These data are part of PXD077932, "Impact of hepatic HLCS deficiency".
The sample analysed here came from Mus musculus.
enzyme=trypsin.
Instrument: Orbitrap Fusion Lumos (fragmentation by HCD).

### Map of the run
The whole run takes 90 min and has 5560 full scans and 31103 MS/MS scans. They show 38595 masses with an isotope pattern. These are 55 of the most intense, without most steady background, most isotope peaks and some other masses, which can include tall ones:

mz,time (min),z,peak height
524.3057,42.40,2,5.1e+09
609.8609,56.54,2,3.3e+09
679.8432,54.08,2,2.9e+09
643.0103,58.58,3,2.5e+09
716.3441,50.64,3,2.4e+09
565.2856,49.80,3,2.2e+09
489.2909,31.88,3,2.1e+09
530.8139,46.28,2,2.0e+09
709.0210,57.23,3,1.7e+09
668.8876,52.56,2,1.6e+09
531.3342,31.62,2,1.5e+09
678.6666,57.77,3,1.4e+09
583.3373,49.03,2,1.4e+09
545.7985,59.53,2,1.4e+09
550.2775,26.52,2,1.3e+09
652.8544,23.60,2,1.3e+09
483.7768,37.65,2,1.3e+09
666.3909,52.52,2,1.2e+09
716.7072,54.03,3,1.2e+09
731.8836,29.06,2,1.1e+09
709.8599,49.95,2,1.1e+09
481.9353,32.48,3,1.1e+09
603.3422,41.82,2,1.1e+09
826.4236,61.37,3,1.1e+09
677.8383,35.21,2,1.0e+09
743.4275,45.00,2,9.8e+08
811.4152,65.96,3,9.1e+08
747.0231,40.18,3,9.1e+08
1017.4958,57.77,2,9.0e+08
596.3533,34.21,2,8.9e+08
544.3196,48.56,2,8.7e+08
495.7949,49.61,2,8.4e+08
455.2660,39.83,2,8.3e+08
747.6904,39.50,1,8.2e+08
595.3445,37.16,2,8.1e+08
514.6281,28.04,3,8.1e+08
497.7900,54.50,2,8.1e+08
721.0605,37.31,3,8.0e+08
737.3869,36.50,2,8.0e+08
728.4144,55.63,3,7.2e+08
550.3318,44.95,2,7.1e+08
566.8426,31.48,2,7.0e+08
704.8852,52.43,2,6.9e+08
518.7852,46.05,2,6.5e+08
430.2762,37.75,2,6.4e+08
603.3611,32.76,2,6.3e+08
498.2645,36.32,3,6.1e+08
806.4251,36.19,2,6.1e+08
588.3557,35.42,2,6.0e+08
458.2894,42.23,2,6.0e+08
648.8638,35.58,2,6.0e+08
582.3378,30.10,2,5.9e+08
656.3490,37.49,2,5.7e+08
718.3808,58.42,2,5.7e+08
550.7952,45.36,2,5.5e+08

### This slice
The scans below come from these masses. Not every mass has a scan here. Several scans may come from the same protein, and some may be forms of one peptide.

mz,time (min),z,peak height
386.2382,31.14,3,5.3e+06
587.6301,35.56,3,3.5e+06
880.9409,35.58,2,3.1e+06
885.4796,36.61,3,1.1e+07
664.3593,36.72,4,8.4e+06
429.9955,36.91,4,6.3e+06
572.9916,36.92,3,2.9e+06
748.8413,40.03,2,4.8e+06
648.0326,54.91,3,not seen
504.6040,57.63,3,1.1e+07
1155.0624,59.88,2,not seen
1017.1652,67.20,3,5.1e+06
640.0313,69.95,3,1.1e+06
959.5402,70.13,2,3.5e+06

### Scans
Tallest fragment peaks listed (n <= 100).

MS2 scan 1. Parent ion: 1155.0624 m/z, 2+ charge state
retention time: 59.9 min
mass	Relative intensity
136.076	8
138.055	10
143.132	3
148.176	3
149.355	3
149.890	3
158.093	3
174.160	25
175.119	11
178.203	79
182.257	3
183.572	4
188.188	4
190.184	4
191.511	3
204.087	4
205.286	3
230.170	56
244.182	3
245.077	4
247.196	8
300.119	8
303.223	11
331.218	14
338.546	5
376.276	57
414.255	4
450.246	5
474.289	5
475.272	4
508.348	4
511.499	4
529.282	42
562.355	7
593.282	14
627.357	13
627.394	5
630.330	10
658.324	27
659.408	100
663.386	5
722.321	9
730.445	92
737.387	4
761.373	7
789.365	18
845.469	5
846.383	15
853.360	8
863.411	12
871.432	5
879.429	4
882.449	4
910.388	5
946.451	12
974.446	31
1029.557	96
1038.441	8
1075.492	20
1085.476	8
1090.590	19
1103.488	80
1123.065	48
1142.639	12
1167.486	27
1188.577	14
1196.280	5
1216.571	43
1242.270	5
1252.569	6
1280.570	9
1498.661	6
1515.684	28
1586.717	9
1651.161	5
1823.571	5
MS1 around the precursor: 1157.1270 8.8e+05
Proposed peptides: {"[TMT6plex]-TM[Oxidation]DEMGQEIPSDAPWK[TMT6plex]": "confident"}
Assigned peaks:
230.170	cleaved tag
300.119	int. PSD
303.223	a1
331.218	b1
376.276	y1
414.255	b2-CH4SO
529.282	b3-CH4SO
562.355	y2
593.282	b3
658.324	b4-CH4SO
659.408	y3
722.321	b4
730.445	y4
789.365	b5-CH4SO
845.469	y5
846.383	b6-CH4SO
853.360	b5
910.388	b6
974.446	b7-CH4SO
1029.557	y7
1038.441	b7
1103.488	b8-CH4SO
1123.065	parent-CH4SO(2+)
1142.639	y8
1167.486	b8
1216.571	b9-CH4SO
1252.569	a9
1280.570	b9
1515.684	b12-CH4SO
1586.717	b13-CH4SO

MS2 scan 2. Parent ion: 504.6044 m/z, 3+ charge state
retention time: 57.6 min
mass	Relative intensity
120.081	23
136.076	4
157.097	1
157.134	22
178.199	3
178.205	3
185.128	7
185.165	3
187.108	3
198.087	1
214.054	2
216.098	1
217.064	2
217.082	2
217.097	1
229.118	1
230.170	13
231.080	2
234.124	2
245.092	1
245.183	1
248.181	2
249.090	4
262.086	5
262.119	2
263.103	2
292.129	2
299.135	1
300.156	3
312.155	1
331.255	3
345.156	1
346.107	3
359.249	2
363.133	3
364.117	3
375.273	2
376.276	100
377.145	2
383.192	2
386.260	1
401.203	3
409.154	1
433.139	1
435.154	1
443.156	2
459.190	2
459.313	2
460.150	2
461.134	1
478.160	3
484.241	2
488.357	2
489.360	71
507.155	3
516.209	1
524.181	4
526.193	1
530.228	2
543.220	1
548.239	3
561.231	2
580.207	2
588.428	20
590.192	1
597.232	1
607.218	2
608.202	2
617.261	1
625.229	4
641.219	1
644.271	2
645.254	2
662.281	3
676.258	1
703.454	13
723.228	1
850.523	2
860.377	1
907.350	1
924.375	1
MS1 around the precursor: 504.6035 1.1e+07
Proposed peptides: {"ALDTM[Oxidation]NFDVIK[TMT6plex]": "confident"}
Assigned peaks:
120.081	Imm-F
157.134	a2
185.128	b2
217.082	int. DT
229.118	int. LD
230.170	cleaved tag
231.080	int. TM[Oxidation]-H2O
234.124	int. NF-CO
245.183	y2(2+)
249.090	int. TM[Oxidation]
262.086	int. M[Oxidation]N
262.119	int. NF
263.103	int. FD
300.156	b3
346.107	int. DTM[Oxidation]-H2O
359.249	y1-NH3
363.133	int. TM[Oxidation]N
364.117	int. DTM[Oxidation]
376.276	y1
377.145	int. NFD
383.192	b4-H2O
401.203	b4
409.154	int. M[Oxidation]NF
478.160	int. DTM[Oxidation]N
484.241	b5-CH4SO
489.360	y2
524.181	int. M[Oxidation]NFD
530.228	b5-H2O
548.239	b5
588.428	y3
644.271	b6-H2O
645.254	b6-NH3
662.281	b6
703.454	y4
850.523	y5
860.377	b8-CH4SO
907.350	b8-NH3
924.375	b8

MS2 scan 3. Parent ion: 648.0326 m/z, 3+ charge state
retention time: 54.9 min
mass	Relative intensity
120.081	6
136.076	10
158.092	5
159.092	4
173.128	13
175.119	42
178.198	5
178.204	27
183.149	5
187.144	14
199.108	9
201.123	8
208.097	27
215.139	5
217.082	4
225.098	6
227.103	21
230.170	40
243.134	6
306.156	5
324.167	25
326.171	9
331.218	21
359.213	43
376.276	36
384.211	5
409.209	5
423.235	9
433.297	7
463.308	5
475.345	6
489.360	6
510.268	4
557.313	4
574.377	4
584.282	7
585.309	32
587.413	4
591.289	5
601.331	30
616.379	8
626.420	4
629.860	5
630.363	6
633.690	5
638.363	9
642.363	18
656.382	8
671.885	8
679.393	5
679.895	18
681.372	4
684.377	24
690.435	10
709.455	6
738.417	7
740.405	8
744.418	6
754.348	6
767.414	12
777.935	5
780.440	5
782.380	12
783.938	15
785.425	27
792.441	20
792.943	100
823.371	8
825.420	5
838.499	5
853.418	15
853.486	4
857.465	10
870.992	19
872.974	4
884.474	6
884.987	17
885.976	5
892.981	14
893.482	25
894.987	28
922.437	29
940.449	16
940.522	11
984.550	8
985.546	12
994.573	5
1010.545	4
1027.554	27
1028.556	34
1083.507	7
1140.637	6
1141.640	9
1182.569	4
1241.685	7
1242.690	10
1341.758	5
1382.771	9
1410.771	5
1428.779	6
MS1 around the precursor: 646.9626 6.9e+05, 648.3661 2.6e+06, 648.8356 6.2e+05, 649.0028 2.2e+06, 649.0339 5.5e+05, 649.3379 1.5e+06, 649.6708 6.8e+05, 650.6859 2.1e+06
Proposed peptides: {"[TMT6plex]-EPEVTISSIRPISER": "confident"}
Assigned peaks:
158.092	y1-NH3
175.119	y1
230.170	cleaved tag
326.171	int. PEV
331.218	a1
359.213	b1
557.313	a3
585.309	b3
601.331	y5
629.860	y11(2+)
630.363	y11(2+) iso1
656.382	a4
679.393	y12(2+)
684.377	b4
740.405	y6-NH3
767.414	b5-H2O
785.425	b5
792.441	y14(2+)
853.486	y7-NH3
940.522	y8-NH3
985.546	b7
1027.554	y9-NH3
1028.556	y9-NH3 iso1
1140.637	y10-NH3
1241.685	y11-NH3
1242.690	y11-NH3 iso1
1341.758	b10

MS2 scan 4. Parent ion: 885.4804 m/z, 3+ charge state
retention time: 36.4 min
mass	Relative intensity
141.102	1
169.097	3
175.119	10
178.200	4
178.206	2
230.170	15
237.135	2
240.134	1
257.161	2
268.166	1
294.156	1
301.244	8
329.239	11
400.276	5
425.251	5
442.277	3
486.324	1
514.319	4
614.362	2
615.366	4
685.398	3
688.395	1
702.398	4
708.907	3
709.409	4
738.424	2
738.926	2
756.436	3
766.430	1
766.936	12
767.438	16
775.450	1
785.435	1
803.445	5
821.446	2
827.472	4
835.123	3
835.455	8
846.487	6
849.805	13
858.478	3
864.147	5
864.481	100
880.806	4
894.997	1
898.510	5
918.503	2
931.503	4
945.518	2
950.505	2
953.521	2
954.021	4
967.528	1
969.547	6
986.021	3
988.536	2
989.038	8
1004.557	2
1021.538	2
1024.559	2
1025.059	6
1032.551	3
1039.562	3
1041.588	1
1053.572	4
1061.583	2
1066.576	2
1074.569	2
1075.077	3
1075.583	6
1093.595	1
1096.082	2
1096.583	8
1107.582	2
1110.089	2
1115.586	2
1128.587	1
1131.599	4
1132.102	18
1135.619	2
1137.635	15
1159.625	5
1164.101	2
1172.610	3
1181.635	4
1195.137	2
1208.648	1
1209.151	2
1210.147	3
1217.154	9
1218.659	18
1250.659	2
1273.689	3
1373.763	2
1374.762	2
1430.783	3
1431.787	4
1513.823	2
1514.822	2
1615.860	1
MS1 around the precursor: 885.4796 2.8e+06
Proposed peptides: {"[TMT6plex]-VANTSTQTM[Oxidation]GPR[Dimethyl]PAAAAAAATPAVR": "leaning"}
Assigned peaks:
175.119	y1
230.170	cleaved tag
240.134	int. PAA
257.161	y2-NH3
268.166	int. PAV
301.244	a1
329.239	b1
400.276	b2
425.251	y4-NH3
442.277	y4
486.324	a3
514.319	b3
614.362	y6
615.366	b4
685.398	y7
702.398	b5
738.424	y16(2+)
738.926	y16(2+) iso1
756.436	y8
775.450	a6
785.435	b6-H2O
803.445	b6
827.472	y9
864.147	parent-CH4SO(3+)
898.510	y10
931.503	b7
969.547	y11
1004.557	a8
1032.551	b8
1115.586	b9-CH4SO
1137.635	y13
1172.610	b10-CH4SO

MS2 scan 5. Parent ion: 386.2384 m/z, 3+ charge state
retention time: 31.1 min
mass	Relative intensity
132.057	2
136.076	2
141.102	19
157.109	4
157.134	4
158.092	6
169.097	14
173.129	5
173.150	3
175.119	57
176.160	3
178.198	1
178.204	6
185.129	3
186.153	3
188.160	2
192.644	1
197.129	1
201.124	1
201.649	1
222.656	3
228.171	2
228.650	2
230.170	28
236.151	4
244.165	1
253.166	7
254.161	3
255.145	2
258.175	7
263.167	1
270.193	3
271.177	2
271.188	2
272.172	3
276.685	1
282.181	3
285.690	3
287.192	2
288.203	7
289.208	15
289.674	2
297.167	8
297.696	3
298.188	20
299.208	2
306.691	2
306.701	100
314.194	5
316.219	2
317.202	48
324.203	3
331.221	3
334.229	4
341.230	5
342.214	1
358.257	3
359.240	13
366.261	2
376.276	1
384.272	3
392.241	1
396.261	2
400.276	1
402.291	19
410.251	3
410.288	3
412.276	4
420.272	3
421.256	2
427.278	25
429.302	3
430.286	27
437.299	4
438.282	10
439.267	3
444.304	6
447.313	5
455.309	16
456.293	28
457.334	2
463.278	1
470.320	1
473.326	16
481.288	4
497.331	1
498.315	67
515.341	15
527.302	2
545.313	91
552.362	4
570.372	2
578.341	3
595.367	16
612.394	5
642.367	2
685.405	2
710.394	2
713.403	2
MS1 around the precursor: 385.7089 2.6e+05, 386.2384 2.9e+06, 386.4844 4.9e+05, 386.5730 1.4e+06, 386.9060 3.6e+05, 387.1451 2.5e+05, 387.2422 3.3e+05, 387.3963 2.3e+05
Proposed peptides: {"[TMT6plex]-SVEPARLR": "confident"}
Assigned peaks:
141.102	int. PA-CO
157.109	y1-H2O
158.092	y1-NH3
169.097	int. PA
175.119	y1
222.656	y3(2+)
230.170	cleaved tag
258.175	y4(2+)
270.193	y2-H2O
271.177	y2-NH3
288.203	y2
289.208	a1
298.188	y5-NH3(2+)
306.701	y5(2+)
317.202	b1
341.230	int. ARL
427.278	y3-NH3
438.282	int. PARL
444.304	y3
497.331	y4-H2O
498.315	y4-NH3
515.341	y4
527.302	b3-H2O
545.313	b3
595.367	y5-NH3
612.394	y5
642.367	b4
685.405	a5
713.403	b5

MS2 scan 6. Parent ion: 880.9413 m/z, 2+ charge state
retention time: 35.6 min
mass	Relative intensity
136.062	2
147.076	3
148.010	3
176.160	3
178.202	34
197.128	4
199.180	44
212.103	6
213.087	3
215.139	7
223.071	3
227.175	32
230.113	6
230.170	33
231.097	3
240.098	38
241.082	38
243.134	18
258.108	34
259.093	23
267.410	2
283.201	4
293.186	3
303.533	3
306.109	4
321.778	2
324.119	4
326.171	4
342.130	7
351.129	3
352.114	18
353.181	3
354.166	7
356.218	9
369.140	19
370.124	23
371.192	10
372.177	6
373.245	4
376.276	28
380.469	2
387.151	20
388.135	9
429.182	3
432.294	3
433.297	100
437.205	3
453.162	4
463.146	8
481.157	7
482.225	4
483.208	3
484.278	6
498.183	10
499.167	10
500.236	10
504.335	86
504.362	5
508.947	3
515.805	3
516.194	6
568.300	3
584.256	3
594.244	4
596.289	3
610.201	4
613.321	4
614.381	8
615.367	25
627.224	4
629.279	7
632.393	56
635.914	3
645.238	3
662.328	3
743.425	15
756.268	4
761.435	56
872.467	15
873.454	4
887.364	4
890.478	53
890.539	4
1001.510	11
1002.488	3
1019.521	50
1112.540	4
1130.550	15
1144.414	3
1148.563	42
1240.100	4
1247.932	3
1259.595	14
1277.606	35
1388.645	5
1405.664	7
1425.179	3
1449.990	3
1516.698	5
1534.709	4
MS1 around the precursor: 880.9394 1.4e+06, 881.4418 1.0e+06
Proposed peptides: {"ILEQEEEEEQAGK[TMT6plex]": "confident"}
Assigned peaks:
199.180	a2
215.139	int. LE-CO
227.175	b2
230.113	int. EQ-CO
230.170	cleaved tag
231.097	int. EE-CO
240.098	int. EQ-H2O
241.082	int. EE-H2O
243.134	int. LE
258.108	int. EQ
259.093	int. EE
353.181	int. LEQ-H2O
356.218	b3
369.140	int. EQE-H2O
370.124	int. EEE-H2O
371.192	int. LEQ
376.276	y1
387.151	int. EQE
388.135	int. EEE
433.297	y2
484.278	b4
500.236	int. LEQE
504.335	y3
516.194	int. EQEE
596.289	b5-NH3
613.321	b5
614.381	y4-H2O
615.367	y4-NH3
632.393	y4
743.425	y5-H2O
761.435	y5
872.467	y6-H2O
873.454	y6-NH3
890.478	y6
1001.510	y7-H2O
1002.488	y7-NH3
1019.521	y7
1130.550	y8-H2O
1148.563	y8
1259.595	y9-H2O
1277.606	y9
1388.645	y10-NH3
1405.664	y10
1516.698	y11-H2O
1534.709	y11

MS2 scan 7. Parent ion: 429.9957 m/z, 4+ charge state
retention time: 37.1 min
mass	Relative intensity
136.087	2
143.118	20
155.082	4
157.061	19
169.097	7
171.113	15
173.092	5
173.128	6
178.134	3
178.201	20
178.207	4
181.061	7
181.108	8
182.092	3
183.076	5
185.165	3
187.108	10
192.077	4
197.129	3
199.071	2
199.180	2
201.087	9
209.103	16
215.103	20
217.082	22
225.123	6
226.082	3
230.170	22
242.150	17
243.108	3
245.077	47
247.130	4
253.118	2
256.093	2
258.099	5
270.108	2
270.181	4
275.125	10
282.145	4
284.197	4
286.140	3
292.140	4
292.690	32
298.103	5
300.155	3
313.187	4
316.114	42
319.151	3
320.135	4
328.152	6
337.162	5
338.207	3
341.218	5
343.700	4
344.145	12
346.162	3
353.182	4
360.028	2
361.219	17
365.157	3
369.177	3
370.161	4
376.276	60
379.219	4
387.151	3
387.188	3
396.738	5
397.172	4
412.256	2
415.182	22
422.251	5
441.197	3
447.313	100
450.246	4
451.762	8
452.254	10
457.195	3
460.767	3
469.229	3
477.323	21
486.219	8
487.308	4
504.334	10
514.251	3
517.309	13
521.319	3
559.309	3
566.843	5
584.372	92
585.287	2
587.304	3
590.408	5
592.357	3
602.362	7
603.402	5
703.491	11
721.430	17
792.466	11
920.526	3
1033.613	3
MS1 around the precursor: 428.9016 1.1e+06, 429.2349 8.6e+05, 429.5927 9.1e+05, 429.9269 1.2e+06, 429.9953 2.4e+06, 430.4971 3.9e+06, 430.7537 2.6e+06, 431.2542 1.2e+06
Proposed peptides: {"VDEAVAVLQAHHAK[TMT6plex]": "confident"}
Assigned peaks:
143.118	int. AV-CO
171.113	int. AV
173.092	int. EA-CO
181.108	int. AH-CO
183.076	int. EA-H2O
187.108	a2
201.087	int. EA
209.103	int. AH
215.103	b2
217.082	int. DE-CO
230.170	cleaved tag
242.150	int. LQ
245.077	int. DE
247.130	int. HH-CO
270.181	int. VAV
275.125	int. HH
282.145	int. EAV-H2O
284.197	int. AVL
292.690	y3(2+)
298.103	int. DEA-H2O
300.155	int. EAV
313.187	int. LQA
316.114	int. DEA
337.162	int. QAH
341.218	int. VLQ
344.145	b3
346.162	int. AHH
361.219	y4(2+)
376.276	y1
387.188	a4
396.738	y5(2+)
397.172	b4-H2O
412.256	int. AVLQ
415.182	b4
447.313	y2
450.246	int. LQAH
452.254	y6-NH3(2+)
460.767	y6(2+)
514.251	b5
517.309	y7(2+)
566.843	y8(2+)
584.372	y3
585.287	b6
602.362	y9(2+)
721.430	y4
792.466	y5
920.526	y6
1033.613	y7

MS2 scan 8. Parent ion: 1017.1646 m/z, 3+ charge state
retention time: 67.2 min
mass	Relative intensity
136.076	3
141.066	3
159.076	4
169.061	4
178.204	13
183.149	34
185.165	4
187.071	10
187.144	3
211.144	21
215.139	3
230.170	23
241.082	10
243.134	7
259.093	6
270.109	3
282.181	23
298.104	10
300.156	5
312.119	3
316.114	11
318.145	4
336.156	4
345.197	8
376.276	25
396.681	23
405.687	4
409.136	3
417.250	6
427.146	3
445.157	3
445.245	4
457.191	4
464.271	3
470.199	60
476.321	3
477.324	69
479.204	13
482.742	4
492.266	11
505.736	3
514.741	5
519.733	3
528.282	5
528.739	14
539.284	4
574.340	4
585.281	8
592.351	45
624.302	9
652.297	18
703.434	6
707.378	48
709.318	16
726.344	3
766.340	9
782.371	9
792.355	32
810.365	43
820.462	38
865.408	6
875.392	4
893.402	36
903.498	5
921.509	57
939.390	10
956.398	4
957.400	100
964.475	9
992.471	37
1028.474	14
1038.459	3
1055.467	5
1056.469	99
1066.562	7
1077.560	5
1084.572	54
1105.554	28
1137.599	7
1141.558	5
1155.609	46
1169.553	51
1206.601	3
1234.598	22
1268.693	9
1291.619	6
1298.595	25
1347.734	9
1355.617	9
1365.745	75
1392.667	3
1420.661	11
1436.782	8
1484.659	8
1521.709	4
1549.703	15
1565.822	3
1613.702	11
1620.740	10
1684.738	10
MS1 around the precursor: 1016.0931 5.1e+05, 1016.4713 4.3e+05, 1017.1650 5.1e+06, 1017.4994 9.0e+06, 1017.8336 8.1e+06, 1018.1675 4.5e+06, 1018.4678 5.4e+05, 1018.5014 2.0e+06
Proposed peptides: {"[TMT6plex]-DFC[Carbamidomethyl]GTM[Oxidation]VIEGEEAPIAYTLDDTK[TMT6plex]": "confident"}
Assigned peaks:
136.076	Imm-Y
141.066	int. GT-H2O
159.076	int. GT
169.061	int. EG-H2O
183.149	int. PI-CO
187.071	int. EG
187.144	int. TL-CO
211.144	int. PI
215.139	int. TL
230.170	cleaved tag
241.082	int. EE-H2O
243.134	int. IE
259.093	int. EE
282.181	int. API
298.104	int. EGE-H2O
300.156	int. IEG
316.114	int. EGE
318.145	int. AYT-H2O
336.156	int. AYT
345.197	b1
376.276	y1
445.157	int. EGEE
445.245	int. PIAY
464.271	a2
477.324	y2
492.266	b2
574.340	y3-H2O
592.351	y3
624.302	a3
652.297	b3
707.378	y4
709.318	b4
782.371	a5
792.355	b5-H2O
810.365	b5
820.462	y5
893.402	b6-CH4SO
903.498	y6-H2O
921.509	y6
939.390	b6-H2O
957.400	b6
992.471	b7-CH4SO
1028.474	a7
1038.459	b7-H2O
1056.469	b7
1066.562	y7-H2O
1084.572	y7
1105.554	b8-CH4SO
1137.599	y8-H2O
1141.558	a8
1155.609	y8
1169.553	b8
1234.598	b9-CH4SO
1268.693	y9
1291.619	b10-CH4SO
1298.595	b9
1347.734	y10-H2O
1355.617	b10
1365.745	y10
1420.661	b11-CH4SO
1436.782	y11
1484.659	b11
1549.703	b12-CH4SO
1565.822	y12
1613.702	b12
1620.740	b13-CH4SO
1684.738	b13

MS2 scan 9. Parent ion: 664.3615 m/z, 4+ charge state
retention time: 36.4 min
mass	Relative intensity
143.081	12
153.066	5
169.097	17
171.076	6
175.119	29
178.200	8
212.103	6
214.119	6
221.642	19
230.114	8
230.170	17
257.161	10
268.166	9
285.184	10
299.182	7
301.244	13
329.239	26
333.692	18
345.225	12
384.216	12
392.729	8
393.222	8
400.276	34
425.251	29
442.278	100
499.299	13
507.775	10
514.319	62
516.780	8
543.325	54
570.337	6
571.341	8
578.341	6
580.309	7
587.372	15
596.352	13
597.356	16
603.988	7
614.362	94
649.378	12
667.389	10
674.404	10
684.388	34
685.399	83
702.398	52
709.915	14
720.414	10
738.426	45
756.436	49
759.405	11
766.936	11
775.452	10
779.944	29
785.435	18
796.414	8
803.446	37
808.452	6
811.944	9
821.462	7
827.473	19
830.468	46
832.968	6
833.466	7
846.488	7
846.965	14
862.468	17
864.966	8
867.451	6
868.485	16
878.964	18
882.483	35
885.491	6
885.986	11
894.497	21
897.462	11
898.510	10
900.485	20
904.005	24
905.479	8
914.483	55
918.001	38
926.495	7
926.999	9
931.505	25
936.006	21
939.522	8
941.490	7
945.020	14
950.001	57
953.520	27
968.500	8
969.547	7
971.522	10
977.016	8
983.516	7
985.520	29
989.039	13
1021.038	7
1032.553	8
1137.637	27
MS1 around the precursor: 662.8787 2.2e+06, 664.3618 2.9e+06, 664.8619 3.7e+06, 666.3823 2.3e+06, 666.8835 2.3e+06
Proposed peptides: {"[TMT6plex]-VANTSTQTM[Oxidation]GPR[Dimethyl]PAAAAAAATPAVR": "fairly confident"}
Assigned peaks:
143.081	int. AA
169.097	int. PA
175.119	y1
212.103	int. TQ-H2O
214.119	int. AAA
221.642	y4(2+)
230.114	int. TQ
230.170	cleaved tag
257.161	y2-NH3
268.166	int. PAV
301.244	a1
329.239	b1
345.225	y3
400.276	b2
425.251	y4-NH3
442.278	y4
514.319	b3
543.325	y5
596.352	y6-H2O
597.356	b4-H2O
614.362	y6
667.389	y7-H2O
674.404	a5
684.388	b5-H2O
685.399	y7
702.398	b5
709.915	y15(2+)
738.426	y16(2+)
756.436	y8
759.405	b12(2+)
775.452	a6
779.944	y17-CH4SO(2+)
785.435	b6-H2O
803.446	b6
811.944	y17(2+)
827.473	y9
830.468	y18-CH4SO(2+)
862.468	y18(2+)
878.964	b15(2+)
894.497	y19-CH4SO(2+)
898.510	y10
905.479	b16-H2O(2+)
914.483	b16(2+)
926.495	y19(2+)
926.999	y19(2+) iso1
931.505	b7
941.490	b17-NH3(2+)
945.020	y20-CH4SO(2+)
950.001	b17(2+)
968.500	y20-NH3(2+)
969.547	y11
977.016	y20(2+)
985.520	b18(2+)
1021.038	b19(2+)
1032.553	b8
1137.637	y13

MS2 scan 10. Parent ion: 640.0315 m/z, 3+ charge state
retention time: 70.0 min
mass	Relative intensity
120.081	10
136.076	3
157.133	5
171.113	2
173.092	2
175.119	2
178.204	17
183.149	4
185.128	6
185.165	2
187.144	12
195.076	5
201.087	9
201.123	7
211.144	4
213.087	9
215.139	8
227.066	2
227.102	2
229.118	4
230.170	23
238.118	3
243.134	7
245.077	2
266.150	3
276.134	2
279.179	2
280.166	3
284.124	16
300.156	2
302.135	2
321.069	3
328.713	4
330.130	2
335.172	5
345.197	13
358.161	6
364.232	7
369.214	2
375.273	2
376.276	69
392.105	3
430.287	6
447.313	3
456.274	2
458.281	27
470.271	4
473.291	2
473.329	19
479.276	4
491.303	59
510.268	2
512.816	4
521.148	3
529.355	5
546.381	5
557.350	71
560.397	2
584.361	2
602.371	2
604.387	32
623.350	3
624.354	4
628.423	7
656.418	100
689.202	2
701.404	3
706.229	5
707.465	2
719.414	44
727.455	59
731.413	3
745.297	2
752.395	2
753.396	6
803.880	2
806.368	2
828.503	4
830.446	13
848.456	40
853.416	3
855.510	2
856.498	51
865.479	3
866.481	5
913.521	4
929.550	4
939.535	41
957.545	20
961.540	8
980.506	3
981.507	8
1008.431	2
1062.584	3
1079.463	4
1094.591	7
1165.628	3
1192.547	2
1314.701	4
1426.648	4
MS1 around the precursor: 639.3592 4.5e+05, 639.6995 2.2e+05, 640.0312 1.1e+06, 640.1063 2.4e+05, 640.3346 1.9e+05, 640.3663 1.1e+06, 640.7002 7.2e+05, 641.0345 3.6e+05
Proposed peptides: {"[TMT6plex]-DIVVAETLEDLDK[TMT6plex]": "confident"}
Assigned peaks:
171.113	int. VA
173.092	int. AE-CO
187.144	int. TL-CO
201.087	int. AE
201.123	int. DL-CO
215.139	int. TL
227.066	int. ED-H2O
229.118	int. DL
230.170	cleaved tag
243.134	int. LE
245.077	int. ED
284.124	int. AET-H2O
300.156	int. VAE
302.135	int. AET
345.197	b1
358.161	int. LED
376.276	y1
430.287	a2
458.281	b2
473.291	y2-H2O
491.303	y2
529.355	a3
557.350	b3
604.387	y3
628.423	a4
656.418	b4
701.404	y4-H2O
719.414	y4
727.455	b5
828.503	a6
830.446	y5-H2O
848.456	y5
856.498	b6
929.550	a7
939.535	b7-H2O
957.545	b7
961.540	y6
1062.584	y7
1314.701	b10

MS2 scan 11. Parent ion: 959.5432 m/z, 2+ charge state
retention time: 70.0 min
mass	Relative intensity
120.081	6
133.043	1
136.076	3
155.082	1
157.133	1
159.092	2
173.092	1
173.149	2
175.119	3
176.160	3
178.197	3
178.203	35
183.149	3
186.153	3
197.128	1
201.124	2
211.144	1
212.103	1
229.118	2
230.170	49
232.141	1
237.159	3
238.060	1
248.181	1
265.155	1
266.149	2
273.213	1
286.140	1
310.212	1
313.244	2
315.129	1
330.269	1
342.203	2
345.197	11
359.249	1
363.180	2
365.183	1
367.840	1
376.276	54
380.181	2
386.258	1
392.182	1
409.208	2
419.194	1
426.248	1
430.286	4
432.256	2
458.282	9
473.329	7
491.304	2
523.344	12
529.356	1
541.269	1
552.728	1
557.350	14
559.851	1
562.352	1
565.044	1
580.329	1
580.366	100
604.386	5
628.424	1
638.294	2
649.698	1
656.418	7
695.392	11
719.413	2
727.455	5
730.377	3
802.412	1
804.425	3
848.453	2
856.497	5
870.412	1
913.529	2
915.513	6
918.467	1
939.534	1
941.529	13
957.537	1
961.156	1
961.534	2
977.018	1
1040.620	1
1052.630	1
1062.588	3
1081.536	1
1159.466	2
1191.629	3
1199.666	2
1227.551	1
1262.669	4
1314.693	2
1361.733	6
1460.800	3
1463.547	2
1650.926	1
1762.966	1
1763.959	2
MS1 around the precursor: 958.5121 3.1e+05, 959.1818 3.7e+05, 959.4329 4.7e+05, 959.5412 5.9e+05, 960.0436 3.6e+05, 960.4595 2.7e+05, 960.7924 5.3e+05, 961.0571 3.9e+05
Same neutral mass as scan 10, in a different charge state and at about the same time. Shared peaks include that scan's b10, y1, y2, y3, y4, y5, y6 and y7.
Proposed peptides: {"[TMT6plex]-DIVVAETLEDLDK[TMT6plex]": "confident"}
Assigned peaks:
230.170	cleaved tag
345.197	b1
359.249	y1-NH3
376.276	y1
430.286	a2
458.282	b2
491.304	y2
529.356	a3
557.350	b3
604.386	y3
628.424	a4
656.418	b4
719.413	y4
727.455	b5
848.453	y5
856.497	b6
939.534	b7-H2O
957.537	b7
961.534	y6
1062.588	y7
1191.629	y8
1199.666	b9
1262.669	y9
1314.693	b10
1361.733	y10
1460.800	y11

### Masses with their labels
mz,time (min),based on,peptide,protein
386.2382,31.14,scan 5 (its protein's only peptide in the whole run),[TMT6plex]-SVEPARLR,Nhsl1 (rests on one peptide)
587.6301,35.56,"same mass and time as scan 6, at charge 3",ILEQEEEEEQAGK[TMT6plex],Srrt
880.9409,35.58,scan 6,ILEQEEEEEQAGK[TMT6plex],Srrt
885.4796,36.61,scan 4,[TMT6plex]-VANTSTQTM[Oxidation]GPR[Dimethyl]PAAAAAAATPAVR (uncertain),"Pabpc1, if the peptide is right"
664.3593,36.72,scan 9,[TMT6plex]-VANTSTQTM[Oxidation]GPR[Dimethyl]PAAAAAAATPAVR,Pabpc1
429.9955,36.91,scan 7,VDEAVAVLQAHHAK[TMT6plex],a variant or close relative of Pabpc1
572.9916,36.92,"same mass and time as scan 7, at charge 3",VDEAVAVLQAHHAK[TMT6plex],a variant or close relative of Pabpc1
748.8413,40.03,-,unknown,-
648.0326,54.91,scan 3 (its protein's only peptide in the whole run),[TMT6plex]-EPEVTISSIRPISER,Arfgap2 (rests on one peptide)
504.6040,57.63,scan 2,ALDTM[Oxidation]NFDVIK[TMT6plex],Pabpc1
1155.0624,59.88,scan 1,[TMT6plex]-TM[Oxidation]DEMGQEIPSDAPWK[TMT6plex],Maob
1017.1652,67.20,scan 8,[TMT6plex]-DFC[Carbamidomethyl]GTM[Oxidation]VIEGEEAPIAYTLDDTK[TMT6plex],Maob
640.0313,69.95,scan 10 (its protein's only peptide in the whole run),[TMT6plex]-DIVVAETLEDLDK[TMT6plex],Rcn3 (rests on one peptide)
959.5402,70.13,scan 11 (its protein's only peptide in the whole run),[TMT6plex]-DIVVAETLEDLDK[TMT6plex],Rcn3 (rests on one peptide)

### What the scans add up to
- Scans 1 and 8: 2 peptides of Amine oxidase [flavin-containing] B (Maob, Q8BW75). These scans cover residues 121-136 and 310-332 of its 520 residues.
- Scans 2, 7 and 9: 3 peptides of Polyadenylate-binding protein 1 (Pabpc1, P29341) or of its close relatives. Scan 4 may belong here too.